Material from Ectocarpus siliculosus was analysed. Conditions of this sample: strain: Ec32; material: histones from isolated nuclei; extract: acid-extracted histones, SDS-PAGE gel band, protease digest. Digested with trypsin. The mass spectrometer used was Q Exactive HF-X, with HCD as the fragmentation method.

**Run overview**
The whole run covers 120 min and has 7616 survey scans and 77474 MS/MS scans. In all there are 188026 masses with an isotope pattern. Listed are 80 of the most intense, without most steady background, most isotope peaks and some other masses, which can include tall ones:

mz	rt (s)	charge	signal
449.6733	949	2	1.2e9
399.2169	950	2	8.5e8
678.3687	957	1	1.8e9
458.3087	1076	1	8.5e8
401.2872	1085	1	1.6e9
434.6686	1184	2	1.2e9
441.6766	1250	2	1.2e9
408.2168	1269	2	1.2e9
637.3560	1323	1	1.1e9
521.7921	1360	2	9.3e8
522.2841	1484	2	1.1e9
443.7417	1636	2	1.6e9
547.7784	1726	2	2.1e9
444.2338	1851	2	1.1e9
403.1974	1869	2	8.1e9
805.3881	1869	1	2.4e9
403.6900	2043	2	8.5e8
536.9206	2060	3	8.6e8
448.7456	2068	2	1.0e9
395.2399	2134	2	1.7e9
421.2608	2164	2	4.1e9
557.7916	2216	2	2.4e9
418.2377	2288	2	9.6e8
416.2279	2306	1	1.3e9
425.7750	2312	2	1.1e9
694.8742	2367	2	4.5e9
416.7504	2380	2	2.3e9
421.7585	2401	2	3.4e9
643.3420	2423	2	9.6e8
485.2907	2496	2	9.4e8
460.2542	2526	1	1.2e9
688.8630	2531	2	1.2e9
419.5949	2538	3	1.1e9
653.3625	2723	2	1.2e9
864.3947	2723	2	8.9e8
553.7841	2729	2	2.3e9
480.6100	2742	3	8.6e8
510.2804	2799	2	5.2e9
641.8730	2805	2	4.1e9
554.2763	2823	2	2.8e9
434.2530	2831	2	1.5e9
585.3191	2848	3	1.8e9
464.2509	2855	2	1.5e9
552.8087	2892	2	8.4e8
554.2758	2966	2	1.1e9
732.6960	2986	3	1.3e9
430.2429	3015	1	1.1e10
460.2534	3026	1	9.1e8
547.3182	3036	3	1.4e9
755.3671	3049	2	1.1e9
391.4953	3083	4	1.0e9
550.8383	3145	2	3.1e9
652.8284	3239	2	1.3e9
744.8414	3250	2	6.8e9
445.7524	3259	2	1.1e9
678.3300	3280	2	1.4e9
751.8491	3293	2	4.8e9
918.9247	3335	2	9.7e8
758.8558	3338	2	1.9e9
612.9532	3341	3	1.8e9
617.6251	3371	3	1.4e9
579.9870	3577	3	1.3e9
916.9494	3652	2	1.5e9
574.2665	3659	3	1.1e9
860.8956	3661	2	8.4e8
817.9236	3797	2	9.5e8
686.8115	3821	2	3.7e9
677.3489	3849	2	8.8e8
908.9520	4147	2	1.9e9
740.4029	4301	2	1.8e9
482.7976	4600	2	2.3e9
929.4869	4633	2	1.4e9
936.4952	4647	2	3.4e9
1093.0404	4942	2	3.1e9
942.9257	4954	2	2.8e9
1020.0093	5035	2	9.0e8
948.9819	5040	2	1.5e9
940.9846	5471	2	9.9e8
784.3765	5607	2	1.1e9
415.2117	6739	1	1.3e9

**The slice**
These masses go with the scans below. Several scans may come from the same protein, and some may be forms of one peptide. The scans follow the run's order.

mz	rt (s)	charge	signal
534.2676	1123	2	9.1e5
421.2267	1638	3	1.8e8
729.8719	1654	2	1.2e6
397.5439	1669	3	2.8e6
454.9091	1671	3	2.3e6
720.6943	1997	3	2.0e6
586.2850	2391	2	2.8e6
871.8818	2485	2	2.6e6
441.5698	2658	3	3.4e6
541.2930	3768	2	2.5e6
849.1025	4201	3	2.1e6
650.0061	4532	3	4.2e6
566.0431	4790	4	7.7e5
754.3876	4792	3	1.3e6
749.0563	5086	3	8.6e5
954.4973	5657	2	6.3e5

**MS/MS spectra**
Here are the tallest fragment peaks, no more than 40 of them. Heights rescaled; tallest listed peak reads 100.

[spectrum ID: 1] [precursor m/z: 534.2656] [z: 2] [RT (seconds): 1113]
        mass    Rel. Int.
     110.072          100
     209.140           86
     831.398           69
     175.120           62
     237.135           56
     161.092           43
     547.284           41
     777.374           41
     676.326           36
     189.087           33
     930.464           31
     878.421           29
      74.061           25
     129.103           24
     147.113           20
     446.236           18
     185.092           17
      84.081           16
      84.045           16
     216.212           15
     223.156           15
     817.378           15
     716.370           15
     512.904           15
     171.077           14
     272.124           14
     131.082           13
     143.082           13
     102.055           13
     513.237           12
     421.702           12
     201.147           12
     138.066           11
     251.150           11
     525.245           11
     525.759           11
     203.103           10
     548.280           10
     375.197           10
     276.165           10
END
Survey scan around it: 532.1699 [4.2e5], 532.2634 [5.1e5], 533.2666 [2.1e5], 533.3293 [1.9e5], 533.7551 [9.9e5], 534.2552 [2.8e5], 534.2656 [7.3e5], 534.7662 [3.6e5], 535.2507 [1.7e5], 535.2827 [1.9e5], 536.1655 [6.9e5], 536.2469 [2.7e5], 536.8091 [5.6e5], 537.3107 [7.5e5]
Proposed sequence: HVDQVQADR
P(correct): 99%
From: AAA+ ATPase domain-containing protein (Esi_0152_0022, D8LFV8)
Assignments: immonium Q-NH3 = 84.045; immonium H = 110.072; y1 = 175.120; a2 = 209.140; b2 = 237.135; y6 = 716.370; y7 = 831.398; y8 = 930.464

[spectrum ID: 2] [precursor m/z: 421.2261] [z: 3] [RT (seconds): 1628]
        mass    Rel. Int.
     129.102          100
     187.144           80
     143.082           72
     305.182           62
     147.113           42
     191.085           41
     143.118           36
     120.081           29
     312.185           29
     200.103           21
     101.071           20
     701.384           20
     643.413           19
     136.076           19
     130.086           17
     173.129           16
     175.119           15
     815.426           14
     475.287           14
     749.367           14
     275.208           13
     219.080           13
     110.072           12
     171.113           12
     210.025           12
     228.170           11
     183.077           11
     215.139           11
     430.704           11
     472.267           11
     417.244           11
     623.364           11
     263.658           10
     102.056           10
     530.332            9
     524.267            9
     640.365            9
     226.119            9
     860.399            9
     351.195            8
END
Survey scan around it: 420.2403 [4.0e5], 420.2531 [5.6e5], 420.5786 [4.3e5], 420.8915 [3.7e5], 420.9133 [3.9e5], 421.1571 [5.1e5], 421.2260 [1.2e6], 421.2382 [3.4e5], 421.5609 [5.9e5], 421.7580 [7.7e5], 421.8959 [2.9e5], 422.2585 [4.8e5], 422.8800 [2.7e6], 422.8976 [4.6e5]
Proposed sequence: TLGLQTEEDKK
P(correct): 90%
From: AAA+ ATPase domain-containing protein (Esi_0152_0022, D8LFV8)
Assignments: immonium Q = 101.071; immonium E = 102.056; y1-H2O = 129.102; y1-NH3 = 130.086; y1 = 147.113; a2 = 187.144; b2 = 215.139; y2 = 275.208; y7-NH3^2+ = 430.704; y9^2+ = 524.267; y6 = 749.367; y7-NH3 = 860.399

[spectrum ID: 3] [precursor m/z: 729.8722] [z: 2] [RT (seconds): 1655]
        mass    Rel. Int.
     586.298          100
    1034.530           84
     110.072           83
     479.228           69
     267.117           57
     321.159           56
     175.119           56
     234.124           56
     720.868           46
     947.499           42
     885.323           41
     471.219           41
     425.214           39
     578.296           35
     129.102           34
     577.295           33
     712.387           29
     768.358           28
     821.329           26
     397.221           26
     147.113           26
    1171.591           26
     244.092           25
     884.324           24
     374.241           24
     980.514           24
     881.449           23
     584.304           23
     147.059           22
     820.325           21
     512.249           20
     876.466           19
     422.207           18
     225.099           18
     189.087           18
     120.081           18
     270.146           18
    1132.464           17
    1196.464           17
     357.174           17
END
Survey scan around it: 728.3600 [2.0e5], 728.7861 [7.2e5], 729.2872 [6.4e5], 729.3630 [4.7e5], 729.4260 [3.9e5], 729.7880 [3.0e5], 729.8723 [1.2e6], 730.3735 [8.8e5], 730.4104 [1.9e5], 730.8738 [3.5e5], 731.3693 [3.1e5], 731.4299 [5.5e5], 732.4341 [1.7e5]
Proposed sequence: STVHSANALVGTC(pam)K
P(correct): 90%
From: Glucose-methanol-choline oxidoreductase N-terminal domain-containing protein (Esi_0003_0214, D7FW40)
Assignments: immonium H = 110.072; y1-H2O = 129.102; y1 = 147.113; b2 = 189.087; internal-HS = 225.099; b3-H2O = 270.146; y2 = 321.159; a4 = 397.221; y3 = 422.207; b4 = 425.214; y4 = 479.228; b5 = 512.249; y11-H2O^2+ = 577.295; y5 = 578.296; y11^2+ = 586.298; prec-H2O^2+ = 720.868; b8 = 768.358; y8 = 876.466; b9 = 881.449; y9 = 947.499; b10 = 980.514; y10 = 1034.530; y11 = 1171.591

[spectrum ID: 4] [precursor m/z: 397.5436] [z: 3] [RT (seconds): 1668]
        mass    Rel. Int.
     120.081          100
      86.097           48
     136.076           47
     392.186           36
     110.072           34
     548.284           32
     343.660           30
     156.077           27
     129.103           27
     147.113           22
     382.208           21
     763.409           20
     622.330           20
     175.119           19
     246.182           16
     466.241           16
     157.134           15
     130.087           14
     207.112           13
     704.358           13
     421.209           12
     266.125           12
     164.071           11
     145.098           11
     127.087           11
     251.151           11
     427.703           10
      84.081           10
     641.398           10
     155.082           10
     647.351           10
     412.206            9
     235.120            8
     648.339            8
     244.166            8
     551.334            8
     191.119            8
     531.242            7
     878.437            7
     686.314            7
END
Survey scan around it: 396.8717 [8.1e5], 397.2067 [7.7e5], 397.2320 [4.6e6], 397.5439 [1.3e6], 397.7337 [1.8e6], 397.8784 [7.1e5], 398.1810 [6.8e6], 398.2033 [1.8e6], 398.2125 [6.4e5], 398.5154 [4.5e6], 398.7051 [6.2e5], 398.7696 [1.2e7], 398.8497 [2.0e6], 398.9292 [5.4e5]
Proposed sequence: LAQDPDTFKR
P(correct): 90%
From: Carbonic anhydrase (Esi_0062_0116, D8LR72)
Assignments: immonium K-NH3 = 84.081; immonium L/I = 86.097; immonium F = 120.081; a2 = 157.134; y1 = 175.119; y6^2+ = 382.208; y4 = 551.334; y6 = 763.409; y7 = 878.437

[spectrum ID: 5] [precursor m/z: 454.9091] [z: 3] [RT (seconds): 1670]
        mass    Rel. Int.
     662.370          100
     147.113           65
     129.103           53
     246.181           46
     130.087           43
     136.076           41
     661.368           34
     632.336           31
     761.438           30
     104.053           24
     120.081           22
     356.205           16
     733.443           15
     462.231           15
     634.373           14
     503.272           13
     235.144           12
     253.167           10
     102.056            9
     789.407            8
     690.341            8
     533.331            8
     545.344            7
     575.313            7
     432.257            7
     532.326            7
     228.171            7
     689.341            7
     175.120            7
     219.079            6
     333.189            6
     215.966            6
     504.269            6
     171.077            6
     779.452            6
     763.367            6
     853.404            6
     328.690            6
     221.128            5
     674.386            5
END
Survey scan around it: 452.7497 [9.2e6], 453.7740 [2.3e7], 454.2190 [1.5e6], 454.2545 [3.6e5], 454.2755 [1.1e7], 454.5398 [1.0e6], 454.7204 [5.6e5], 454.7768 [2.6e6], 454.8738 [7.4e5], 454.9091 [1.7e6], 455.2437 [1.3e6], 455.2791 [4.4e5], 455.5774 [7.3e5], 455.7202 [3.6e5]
Proposed sequence: RAQFADELERK
P(correct): 99%
From: AAA+ ATPase domain-containing protein (Esi_0152_0022, D8LFV8)
Assignments: immonium E = 102.056; immonium F = 120.081; y1-H2O = 129.103; y1-NH3 = 130.087; y1 = 147.113; y5-H2O^2+ = 328.690; b3 = 356.205; y3 = 432.257; b4 = 503.272; y8^2+ = 504.269; y4 = 545.344; y5 = 674.386; b6 = 689.341; y6 = 789.407

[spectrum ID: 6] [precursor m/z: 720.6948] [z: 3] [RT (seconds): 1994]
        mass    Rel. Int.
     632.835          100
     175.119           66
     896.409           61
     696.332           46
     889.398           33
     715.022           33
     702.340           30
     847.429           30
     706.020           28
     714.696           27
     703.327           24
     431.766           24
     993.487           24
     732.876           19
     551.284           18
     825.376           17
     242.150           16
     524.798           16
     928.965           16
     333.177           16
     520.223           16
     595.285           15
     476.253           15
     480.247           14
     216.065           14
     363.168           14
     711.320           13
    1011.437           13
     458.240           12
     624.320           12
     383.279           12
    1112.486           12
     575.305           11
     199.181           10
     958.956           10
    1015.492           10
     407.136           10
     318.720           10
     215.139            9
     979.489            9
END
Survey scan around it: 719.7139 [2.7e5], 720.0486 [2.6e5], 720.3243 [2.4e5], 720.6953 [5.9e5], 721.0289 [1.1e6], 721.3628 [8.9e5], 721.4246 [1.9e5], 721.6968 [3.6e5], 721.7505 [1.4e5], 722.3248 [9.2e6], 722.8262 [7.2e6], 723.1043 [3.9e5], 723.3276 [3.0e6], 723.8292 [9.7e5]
Proposed sequence: LLRPRPEGETDAETGAYER
P(correct): 99%
From: Carbonic anhydrase (Esi_0062_0116, D8LR72)
Assignments: y1 = 175.119; a2 = 199.181; b5^2+ = 318.720; b3 = 383.279; b7^2+ = 431.766; b9^2+ = 524.798; y5 = 595.285; b11-NH3^2+ = 624.320; b11^2+ = 632.835; y6 = 696.332; prec-H2O^3+ = 714.696; prec-NH3^3+ = 715.022; b13^2+ = 732.876; y7 = 825.376; b16^2+ = 847.429; y16^2+ = 889.398; y8 = 896.409; b17^2+ = 928.965; b18^2+ = 993.487; y9 = 1011.437; y18-NH3^2+ = 1015.492; y10 = 1112.486

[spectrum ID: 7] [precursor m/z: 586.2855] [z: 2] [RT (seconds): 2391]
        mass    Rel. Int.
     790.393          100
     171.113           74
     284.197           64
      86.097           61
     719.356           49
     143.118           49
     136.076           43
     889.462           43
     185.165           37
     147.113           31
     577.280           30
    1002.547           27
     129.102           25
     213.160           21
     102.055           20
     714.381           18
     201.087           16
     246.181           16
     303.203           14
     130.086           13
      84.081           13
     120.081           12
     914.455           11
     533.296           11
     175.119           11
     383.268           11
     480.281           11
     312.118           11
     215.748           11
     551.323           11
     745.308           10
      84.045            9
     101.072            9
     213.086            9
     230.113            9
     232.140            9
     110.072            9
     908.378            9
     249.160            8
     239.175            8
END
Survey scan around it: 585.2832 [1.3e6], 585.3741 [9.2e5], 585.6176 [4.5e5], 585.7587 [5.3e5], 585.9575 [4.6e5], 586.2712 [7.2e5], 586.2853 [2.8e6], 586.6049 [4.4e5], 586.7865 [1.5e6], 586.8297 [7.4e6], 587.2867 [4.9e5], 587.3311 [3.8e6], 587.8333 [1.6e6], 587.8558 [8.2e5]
Proposed sequence: QEAEYAAYVK
P(correct): 99%
From: AAA+ ATPase domain-containing protein (Esi_0152_0022, D8LFV8)
Assignments: immonium E-H2O = 84.045; immonium K-NH3 = 84.081; a1 = 101.072; immonium E = 102.055; y1-H2O = 129.102; y1-NH3 = 130.086; immonium Y = 136.076; y1 = 147.113; a2 = 230.113; y2 = 246.181; b3-NH3 = 312.118; y4 = 480.281; y5 = 551.323; prec-H2O^2+ = 577.280; y6 = 714.381; b7-H2O = 745.308; b8-H2O = 908.378; y8 = 914.455
Probably mixed in: AVLVAGETEGVK, 2+, precursor 586.83. Ions: b2 = 171.113; b3 = 284.197; y3 = 303.203; b4 = 383.268; y5 = 533.296; y7 = 719.356; y8 = 790.393; y9 = 889.462; y10 = 1002.547

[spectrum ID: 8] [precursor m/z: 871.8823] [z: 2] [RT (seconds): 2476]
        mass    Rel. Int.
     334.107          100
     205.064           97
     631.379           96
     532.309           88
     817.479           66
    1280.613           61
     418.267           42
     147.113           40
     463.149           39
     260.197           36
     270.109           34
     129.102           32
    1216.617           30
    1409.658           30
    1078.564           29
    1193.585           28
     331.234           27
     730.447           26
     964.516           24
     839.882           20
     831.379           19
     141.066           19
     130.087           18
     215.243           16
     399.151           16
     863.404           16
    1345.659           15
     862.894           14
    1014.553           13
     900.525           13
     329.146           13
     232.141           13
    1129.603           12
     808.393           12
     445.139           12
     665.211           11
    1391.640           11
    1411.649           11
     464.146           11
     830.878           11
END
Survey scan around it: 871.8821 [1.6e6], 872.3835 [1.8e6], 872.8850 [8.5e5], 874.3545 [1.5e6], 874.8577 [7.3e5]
Proposed sequence: M(ox)GEESDNM(ox)SVVNSALK
P(correct): 99%
From: Glucose-methanol-choline oxidoreductase N-terminal domain-containing protein (Esi_0003_0214, D7FW40)
Assignments: y1-H2O = 129.102; y1-NH3 = 130.087; b2-CH4SO = 141.066; y1 = 147.113; b2 = 205.064; y2 = 260.197; b3-CH4SO = 270.109; y3 = 331.234; b3 = 334.107; b4-CH4SO = 399.151; y4 = 418.267; b4-H2O = 445.139; b4 = 463.149; internal-SDNM(ox) = 464.146; y5 = 532.309; y6 = 631.379; b6 = 665.211; y7 = 730.447; y8 = 817.479; prec-CH4SO^2+ = 839.882; y9 = 964.516; y10-CH4SO = 1014.553; y10 = 1078.564; y11 = 1193.585; y12-CH4SO = 1216.617; y12 = 1280.613; y13-CH4SO = 1345.659; y13-H2O = 1391.640; y13 = 1409.658

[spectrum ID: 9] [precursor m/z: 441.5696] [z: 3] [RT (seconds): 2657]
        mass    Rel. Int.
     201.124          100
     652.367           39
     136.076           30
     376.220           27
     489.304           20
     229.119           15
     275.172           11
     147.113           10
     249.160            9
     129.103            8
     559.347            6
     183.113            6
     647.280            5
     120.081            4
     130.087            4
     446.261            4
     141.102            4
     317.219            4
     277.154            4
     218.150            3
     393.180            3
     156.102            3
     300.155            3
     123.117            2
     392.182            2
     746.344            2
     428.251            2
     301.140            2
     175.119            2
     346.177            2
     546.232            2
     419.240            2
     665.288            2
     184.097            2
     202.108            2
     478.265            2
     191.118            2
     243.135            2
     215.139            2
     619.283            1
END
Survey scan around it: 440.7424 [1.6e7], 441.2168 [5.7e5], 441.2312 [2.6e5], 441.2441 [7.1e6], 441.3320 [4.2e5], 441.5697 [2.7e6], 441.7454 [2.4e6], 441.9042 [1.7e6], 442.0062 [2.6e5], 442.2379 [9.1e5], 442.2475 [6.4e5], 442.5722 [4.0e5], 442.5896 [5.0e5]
Proposed sequence: EYRDTVLEGIK
P(correct): 99%
From: AAA+ ATPase domain-containing protein (Esi_0152_0022, D8LFV8)
Assignments: y1-H2O = 129.103; y1-NH3 = 130.087; immonium Y = 136.076; y1 = 147.113; internal-LEG = 300.155; y3 = 317.219; y4-H2O = 428.251; y4 = 446.261; b4-H2O = 546.232; y5 = 559.347; b5-H2O = 647.280; b5 = 665.288; b6-H2O = 746.344
Probably mixed in: DLYITGAK, 2+, precursor 440.74. Ions: y2 = 218.150; b2 = 229.119; y3 = 275.172; y4 = 376.220; b3 = 392.182; y5 = 489.304; y6 = 652.367

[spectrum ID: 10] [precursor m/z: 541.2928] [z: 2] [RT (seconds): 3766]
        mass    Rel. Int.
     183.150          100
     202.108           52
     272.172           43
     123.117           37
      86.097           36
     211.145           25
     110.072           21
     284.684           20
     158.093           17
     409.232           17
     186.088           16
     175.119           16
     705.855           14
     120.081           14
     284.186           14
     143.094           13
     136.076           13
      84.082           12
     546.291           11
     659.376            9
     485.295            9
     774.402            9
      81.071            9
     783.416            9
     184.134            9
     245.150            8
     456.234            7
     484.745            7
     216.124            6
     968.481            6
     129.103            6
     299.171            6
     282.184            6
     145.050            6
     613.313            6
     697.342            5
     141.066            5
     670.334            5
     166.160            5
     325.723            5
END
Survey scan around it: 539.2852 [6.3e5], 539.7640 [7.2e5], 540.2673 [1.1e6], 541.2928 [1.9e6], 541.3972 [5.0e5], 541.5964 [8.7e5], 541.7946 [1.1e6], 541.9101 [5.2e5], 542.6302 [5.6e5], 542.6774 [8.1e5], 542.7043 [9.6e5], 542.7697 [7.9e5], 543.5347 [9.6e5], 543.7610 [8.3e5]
Proposed sequence: NALNAFLYR
P(correct): 90%
From: AAA+ ATPase domain-containing protein (Esi_0152_0022, D8LFV8)
Assignments: immonium L/I = 86.097; immonium F = 120.081; immonium Y = 136.076; a2 = 158.093; y1 = 175.119; b2 = 186.088; b3 = 299.171; b6-H2O = 613.313; y6 = 783.416

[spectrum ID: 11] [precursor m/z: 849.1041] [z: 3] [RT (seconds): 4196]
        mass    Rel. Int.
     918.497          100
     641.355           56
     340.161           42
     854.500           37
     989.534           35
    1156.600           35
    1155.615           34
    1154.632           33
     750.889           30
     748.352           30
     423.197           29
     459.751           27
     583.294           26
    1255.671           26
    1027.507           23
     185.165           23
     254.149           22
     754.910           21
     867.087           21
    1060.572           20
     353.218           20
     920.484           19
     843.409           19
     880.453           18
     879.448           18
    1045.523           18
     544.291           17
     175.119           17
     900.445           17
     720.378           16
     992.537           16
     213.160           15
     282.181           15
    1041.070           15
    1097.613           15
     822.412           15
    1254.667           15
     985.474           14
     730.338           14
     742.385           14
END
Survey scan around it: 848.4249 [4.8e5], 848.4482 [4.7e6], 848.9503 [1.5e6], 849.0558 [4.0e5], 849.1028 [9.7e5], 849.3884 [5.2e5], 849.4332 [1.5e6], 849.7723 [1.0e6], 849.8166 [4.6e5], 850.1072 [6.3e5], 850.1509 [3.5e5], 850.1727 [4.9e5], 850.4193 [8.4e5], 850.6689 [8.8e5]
Proposed sequence: VIDSSVM(ox)PSIPGGQTAAPTIM(ox)IAEK
P(correct): 90%
From: Glucose-methanol-choline oxidoreductase N-terminal domain-containing protein (Esi_0003_0214, D7FW40)
Assignments: a2 = 185.165; b2 = 213.160; internal-PGGQ = 340.161; y8^2+ = 459.751; b7-H2O = 730.338; b7 = 748.352; y15^2+ = 750.889; y8-CH4SO = 854.500; y8 = 918.497; y9 = 989.534; b10-H2O = 1027.507; b10 = 1045.523; y10 = 1060.572; y11-CH4SO = 1097.613

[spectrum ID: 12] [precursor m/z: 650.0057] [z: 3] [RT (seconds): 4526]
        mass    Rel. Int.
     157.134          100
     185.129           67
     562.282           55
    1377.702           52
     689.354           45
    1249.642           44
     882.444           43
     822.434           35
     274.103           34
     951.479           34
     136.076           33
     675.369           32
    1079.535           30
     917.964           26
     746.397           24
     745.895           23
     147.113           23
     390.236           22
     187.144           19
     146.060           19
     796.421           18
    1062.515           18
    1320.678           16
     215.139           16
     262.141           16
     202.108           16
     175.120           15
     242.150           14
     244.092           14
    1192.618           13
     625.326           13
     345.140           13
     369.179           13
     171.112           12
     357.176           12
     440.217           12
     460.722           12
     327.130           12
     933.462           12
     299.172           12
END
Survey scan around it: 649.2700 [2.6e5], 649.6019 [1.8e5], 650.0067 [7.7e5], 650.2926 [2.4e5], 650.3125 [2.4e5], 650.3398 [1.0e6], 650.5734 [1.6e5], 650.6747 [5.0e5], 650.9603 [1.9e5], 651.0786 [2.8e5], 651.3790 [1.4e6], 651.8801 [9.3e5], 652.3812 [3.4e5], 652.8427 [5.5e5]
Proposed sequence: LAGDTLGAGLQEFLGDKDK
P(correct): 99%
From: AAA+ ATPase domain-containing protein (Esi_0152_0022, D8LFV8)
Assignments: y1 = 147.113; a2 = 157.134; internal-LG = 171.112; b2 = 185.129; internal-TL-CO = 187.144; internal-TL = 215.139; b3 = 242.150; internal-AGD = 244.092; y2 = 262.141; internal-GDT = 274.103; internal-GLQ = 299.172; internal-AGDT = 345.140; b4 = 357.176; y3 = 390.236; b5-H2O = 440.217; y5 = 562.282; y11^2+ = 625.326; y6 = 675.369; y13^2+ = 689.354; y14^2+ = 745.895; y14^2+ iso1 = 746.397; y15^2+ = 796.421; y7 = 822.434; y17^2+ = 882.444; y18^2+ = 917.964; y8-H2O = 933.462; y8 = 951.479; y9-NH3 = 1062.515; y9 = 1079.535; y10 = 1192.618; y11 = 1249.642; y12 = 1320.678; y13 = 1377.702

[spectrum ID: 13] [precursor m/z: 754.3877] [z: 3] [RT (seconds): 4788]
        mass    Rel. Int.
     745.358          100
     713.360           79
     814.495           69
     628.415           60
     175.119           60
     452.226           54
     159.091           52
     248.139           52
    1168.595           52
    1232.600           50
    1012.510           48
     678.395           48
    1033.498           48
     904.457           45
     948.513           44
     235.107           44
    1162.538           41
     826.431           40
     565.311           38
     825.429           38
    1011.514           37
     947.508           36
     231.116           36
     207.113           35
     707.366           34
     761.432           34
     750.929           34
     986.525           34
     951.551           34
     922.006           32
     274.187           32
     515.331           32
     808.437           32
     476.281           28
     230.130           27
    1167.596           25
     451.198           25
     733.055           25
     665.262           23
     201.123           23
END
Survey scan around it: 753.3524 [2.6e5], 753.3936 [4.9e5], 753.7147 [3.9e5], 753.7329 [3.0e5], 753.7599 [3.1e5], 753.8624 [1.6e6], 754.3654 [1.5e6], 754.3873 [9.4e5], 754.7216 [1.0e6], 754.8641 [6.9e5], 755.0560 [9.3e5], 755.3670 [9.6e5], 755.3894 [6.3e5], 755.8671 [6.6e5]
Proposed sequence: AAM(ox)ENIDHGLLEHWLLNIR
P(correct): 99%
From: Carbonic anhydrase (Esi_0062_0116, D8LR72)
Assignments: immonium W = 159.091; y1 = 175.119; y7^2+ = 476.281; y4 = 515.331; y5 = 628.415; prec-CH4SO^3+ = 733.055; y12^2+ = 750.929; y13^2+ = 808.437; y6 = 814.495; y15^2+ = 922.006; y7 = 951.551; y16^2+ = 986.525
Probably mixed in: QFGYWM(ox)LINYR, 2+, precursor 753.86. Ions: y3 = 452.226; y4 = 565.311; y5 = 678.395; y6 = 825.429; y7 = 1011.514

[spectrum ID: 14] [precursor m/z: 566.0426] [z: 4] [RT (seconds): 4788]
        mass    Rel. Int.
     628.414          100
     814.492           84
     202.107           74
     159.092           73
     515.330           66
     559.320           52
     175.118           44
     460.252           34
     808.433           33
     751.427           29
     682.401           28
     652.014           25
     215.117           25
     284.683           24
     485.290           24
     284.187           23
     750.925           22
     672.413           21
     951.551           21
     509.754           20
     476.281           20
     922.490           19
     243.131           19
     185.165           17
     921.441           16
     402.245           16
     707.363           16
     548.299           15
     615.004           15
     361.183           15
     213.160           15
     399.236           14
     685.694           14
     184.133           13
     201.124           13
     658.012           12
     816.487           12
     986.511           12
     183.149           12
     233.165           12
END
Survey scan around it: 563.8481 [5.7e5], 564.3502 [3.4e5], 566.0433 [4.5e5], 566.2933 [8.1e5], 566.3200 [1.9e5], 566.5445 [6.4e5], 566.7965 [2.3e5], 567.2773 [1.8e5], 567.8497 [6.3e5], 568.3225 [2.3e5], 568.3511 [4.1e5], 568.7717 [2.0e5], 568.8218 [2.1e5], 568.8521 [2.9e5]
The same neutral mass as scan 13, at another charge and at about the same time. The peaks in common include scan 13's y1, y4, y5, y6, y7, y7^2+, y12^2+ and y13^2+.
Proposed sequence: AAM(ox)ENIDHGLLEHWLLNIR
P(correct): 99%
From: Carbonic anhydrase (Esi_0062_0116, D8LR72)
Assignments: immonium W = 159.092; y1 = 175.118; internal-LE = 243.131; y6-NH3^2+ = 399.236; y3 = 402.245; y7^2+ = 476.281; y4 = 515.330; y15^3+ = 615.004; y5 = 628.414; y16^3+ = 658.012; y11^2+ = 682.401; y12^2+ = 750.925; y12^2+ iso1 = 751.427; y13^2+ = 808.433; y6 = 814.492; y7 = 951.551

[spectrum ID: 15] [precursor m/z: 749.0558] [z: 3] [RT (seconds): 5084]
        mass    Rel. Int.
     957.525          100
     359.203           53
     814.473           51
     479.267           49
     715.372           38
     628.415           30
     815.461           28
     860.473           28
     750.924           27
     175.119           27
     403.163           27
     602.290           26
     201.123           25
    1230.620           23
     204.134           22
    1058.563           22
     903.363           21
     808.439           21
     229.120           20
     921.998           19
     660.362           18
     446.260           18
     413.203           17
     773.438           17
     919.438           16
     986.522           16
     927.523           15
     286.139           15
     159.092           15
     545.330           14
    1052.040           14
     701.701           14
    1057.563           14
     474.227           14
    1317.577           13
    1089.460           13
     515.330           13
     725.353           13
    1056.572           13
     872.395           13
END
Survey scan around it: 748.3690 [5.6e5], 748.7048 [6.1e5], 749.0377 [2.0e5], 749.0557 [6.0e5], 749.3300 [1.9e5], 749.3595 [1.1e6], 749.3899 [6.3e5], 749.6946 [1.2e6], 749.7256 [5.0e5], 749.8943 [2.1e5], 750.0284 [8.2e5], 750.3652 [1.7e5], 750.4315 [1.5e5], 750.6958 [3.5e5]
Relative to scan 13, the neutral mass is about 16.00 Da lighter. Recurring here: that scan's y1, y4, y5, y12^2+, y13^2+, y15^2+ and y16^2+.
Proposed sequence: AAMENIDHGLLEHWLLNIR
P(correct): 90%
From: Carbonic anhydrase (Esi_0062_0116, D8LR72)
Assignments: immonium W = 159.092; y1 = 175.119; b4 = 403.163; y4 = 515.330; y5 = 628.415; y17^3+ = 701.701; y12^2+ = 750.924; y13^2+ = 808.439; y15^2+ = 921.998; y16^2+ = 986.522; y17^2+ = 1052.040

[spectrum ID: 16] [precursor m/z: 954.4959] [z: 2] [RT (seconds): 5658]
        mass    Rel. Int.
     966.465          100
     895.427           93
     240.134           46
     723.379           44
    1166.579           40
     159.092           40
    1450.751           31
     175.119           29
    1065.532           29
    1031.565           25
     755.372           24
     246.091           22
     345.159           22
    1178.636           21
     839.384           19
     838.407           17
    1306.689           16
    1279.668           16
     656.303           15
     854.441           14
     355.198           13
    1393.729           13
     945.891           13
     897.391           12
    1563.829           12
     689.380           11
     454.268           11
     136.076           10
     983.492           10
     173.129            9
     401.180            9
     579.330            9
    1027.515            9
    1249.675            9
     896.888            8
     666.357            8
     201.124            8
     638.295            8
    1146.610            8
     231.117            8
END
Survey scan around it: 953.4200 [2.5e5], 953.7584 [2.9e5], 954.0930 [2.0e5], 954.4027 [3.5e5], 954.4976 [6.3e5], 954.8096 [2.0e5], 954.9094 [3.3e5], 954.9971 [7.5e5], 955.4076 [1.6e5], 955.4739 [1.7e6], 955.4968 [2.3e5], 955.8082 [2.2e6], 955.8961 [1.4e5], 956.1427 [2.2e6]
Proposed sequence: none found
Some peaks fit a peptide that may have been co-isolated: VDWPSAVVEGGSSGSGLLTVAGDGSYQLR, 3+, precursor 955.47. Ions: y1 = 175.119; b3 = 401.180; b6 = 656.303; y5 = 666.357; y6 = 723.379; b7 = 755.372; y7 = 838.407; b8 = 854.441; y8 = 895.427; y9 = 966.465; y10 = 1065.532; y11 = 1166.579; y12 = 1279.668

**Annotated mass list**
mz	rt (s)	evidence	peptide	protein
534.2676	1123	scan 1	HVDQVQADR	AAA+ ATPase domain-containing protein (D8LFV8)
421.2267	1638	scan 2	TLGLQTEEDKK	AAA+ ATPase domain-containing protein (D8LFV8)
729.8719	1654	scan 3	STVHSANALVGTC(pam)K	Glucose-methanol-choline oxidoreductase N-terminal domain-containing protein (D7FW40)
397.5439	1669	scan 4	LAQDPDTFKR	Carbonic anhydrase (D8LR72)
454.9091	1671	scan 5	RAQFADELERK	AAA+ ATPase domain-containing protein (D8LFV8)
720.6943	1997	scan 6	LLRPRPEGETDAETGAYER	Carbonic anhydrase (D8LR72)
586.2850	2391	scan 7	QEAEYAAYVK	AAA+ ATPase domain-containing protein (D8LFV8)
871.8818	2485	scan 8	M(ox)GEESDNM(ox)SVVNSALK	Glucose-methanol-choline oxidoreductase N-terminal domain-containing protein (D7FW40)
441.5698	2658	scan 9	EYRDTVLEGIK	AAA+ ATPase domain-containing protein (D8LFV8)
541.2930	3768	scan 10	NALNAFLYR	AAA+ ATPase domain-containing protein (D8LFV8)
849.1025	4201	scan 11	VIDSSVM(ox)PSIPGGQTAAPTIM(ox)IAEK	Glucose-methanol-choline oxidoreductase N-terminal domain-containing protein (D7FW40)
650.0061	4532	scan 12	LAGDTLGAGLQEFLGDKDK	AAA+ ATPase domain-containing protein (D8LFV8)
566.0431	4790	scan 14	AAM(ox)ENIDHGLLEHWLLNIR	Carbonic anhydrase (D8LR72)
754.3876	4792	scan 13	AAM(ox)ENIDHGLLEHWLLNIR	Carbonic anhydrase (D8LR72)
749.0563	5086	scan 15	AAMENIDHGLLEHWLLNIR	Carbonic anhydrase (D8LR72)
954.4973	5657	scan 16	unlabelled	-

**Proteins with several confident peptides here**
- Scans 1, 2, 5, 7, 9, 10 and 12: 7 peptides of AAA+ ATPase domain-containing protein (Esi_0152_0022, D8LFV8). These scans cover residues 99-108, 125-146, 148-156, 224-253 and 440-448 of its 630 residues.
- Scans 3, 8 and 11: 3 peptides of Glucose-methanol-choline oxidoreductase N-terminal domain-containing protein (Esi_0003_0214, D7FW40). These scans cover residues 529-558 and 567-591 of its 598 residues.
- Scans 4, 6, 13, 14 and 15: 3 peptides of Carbonic anhydrase (Esi_0062_0116, D8LR72). These scans cover residues 59-77, 103-112 and 190-208 of its 343 residues.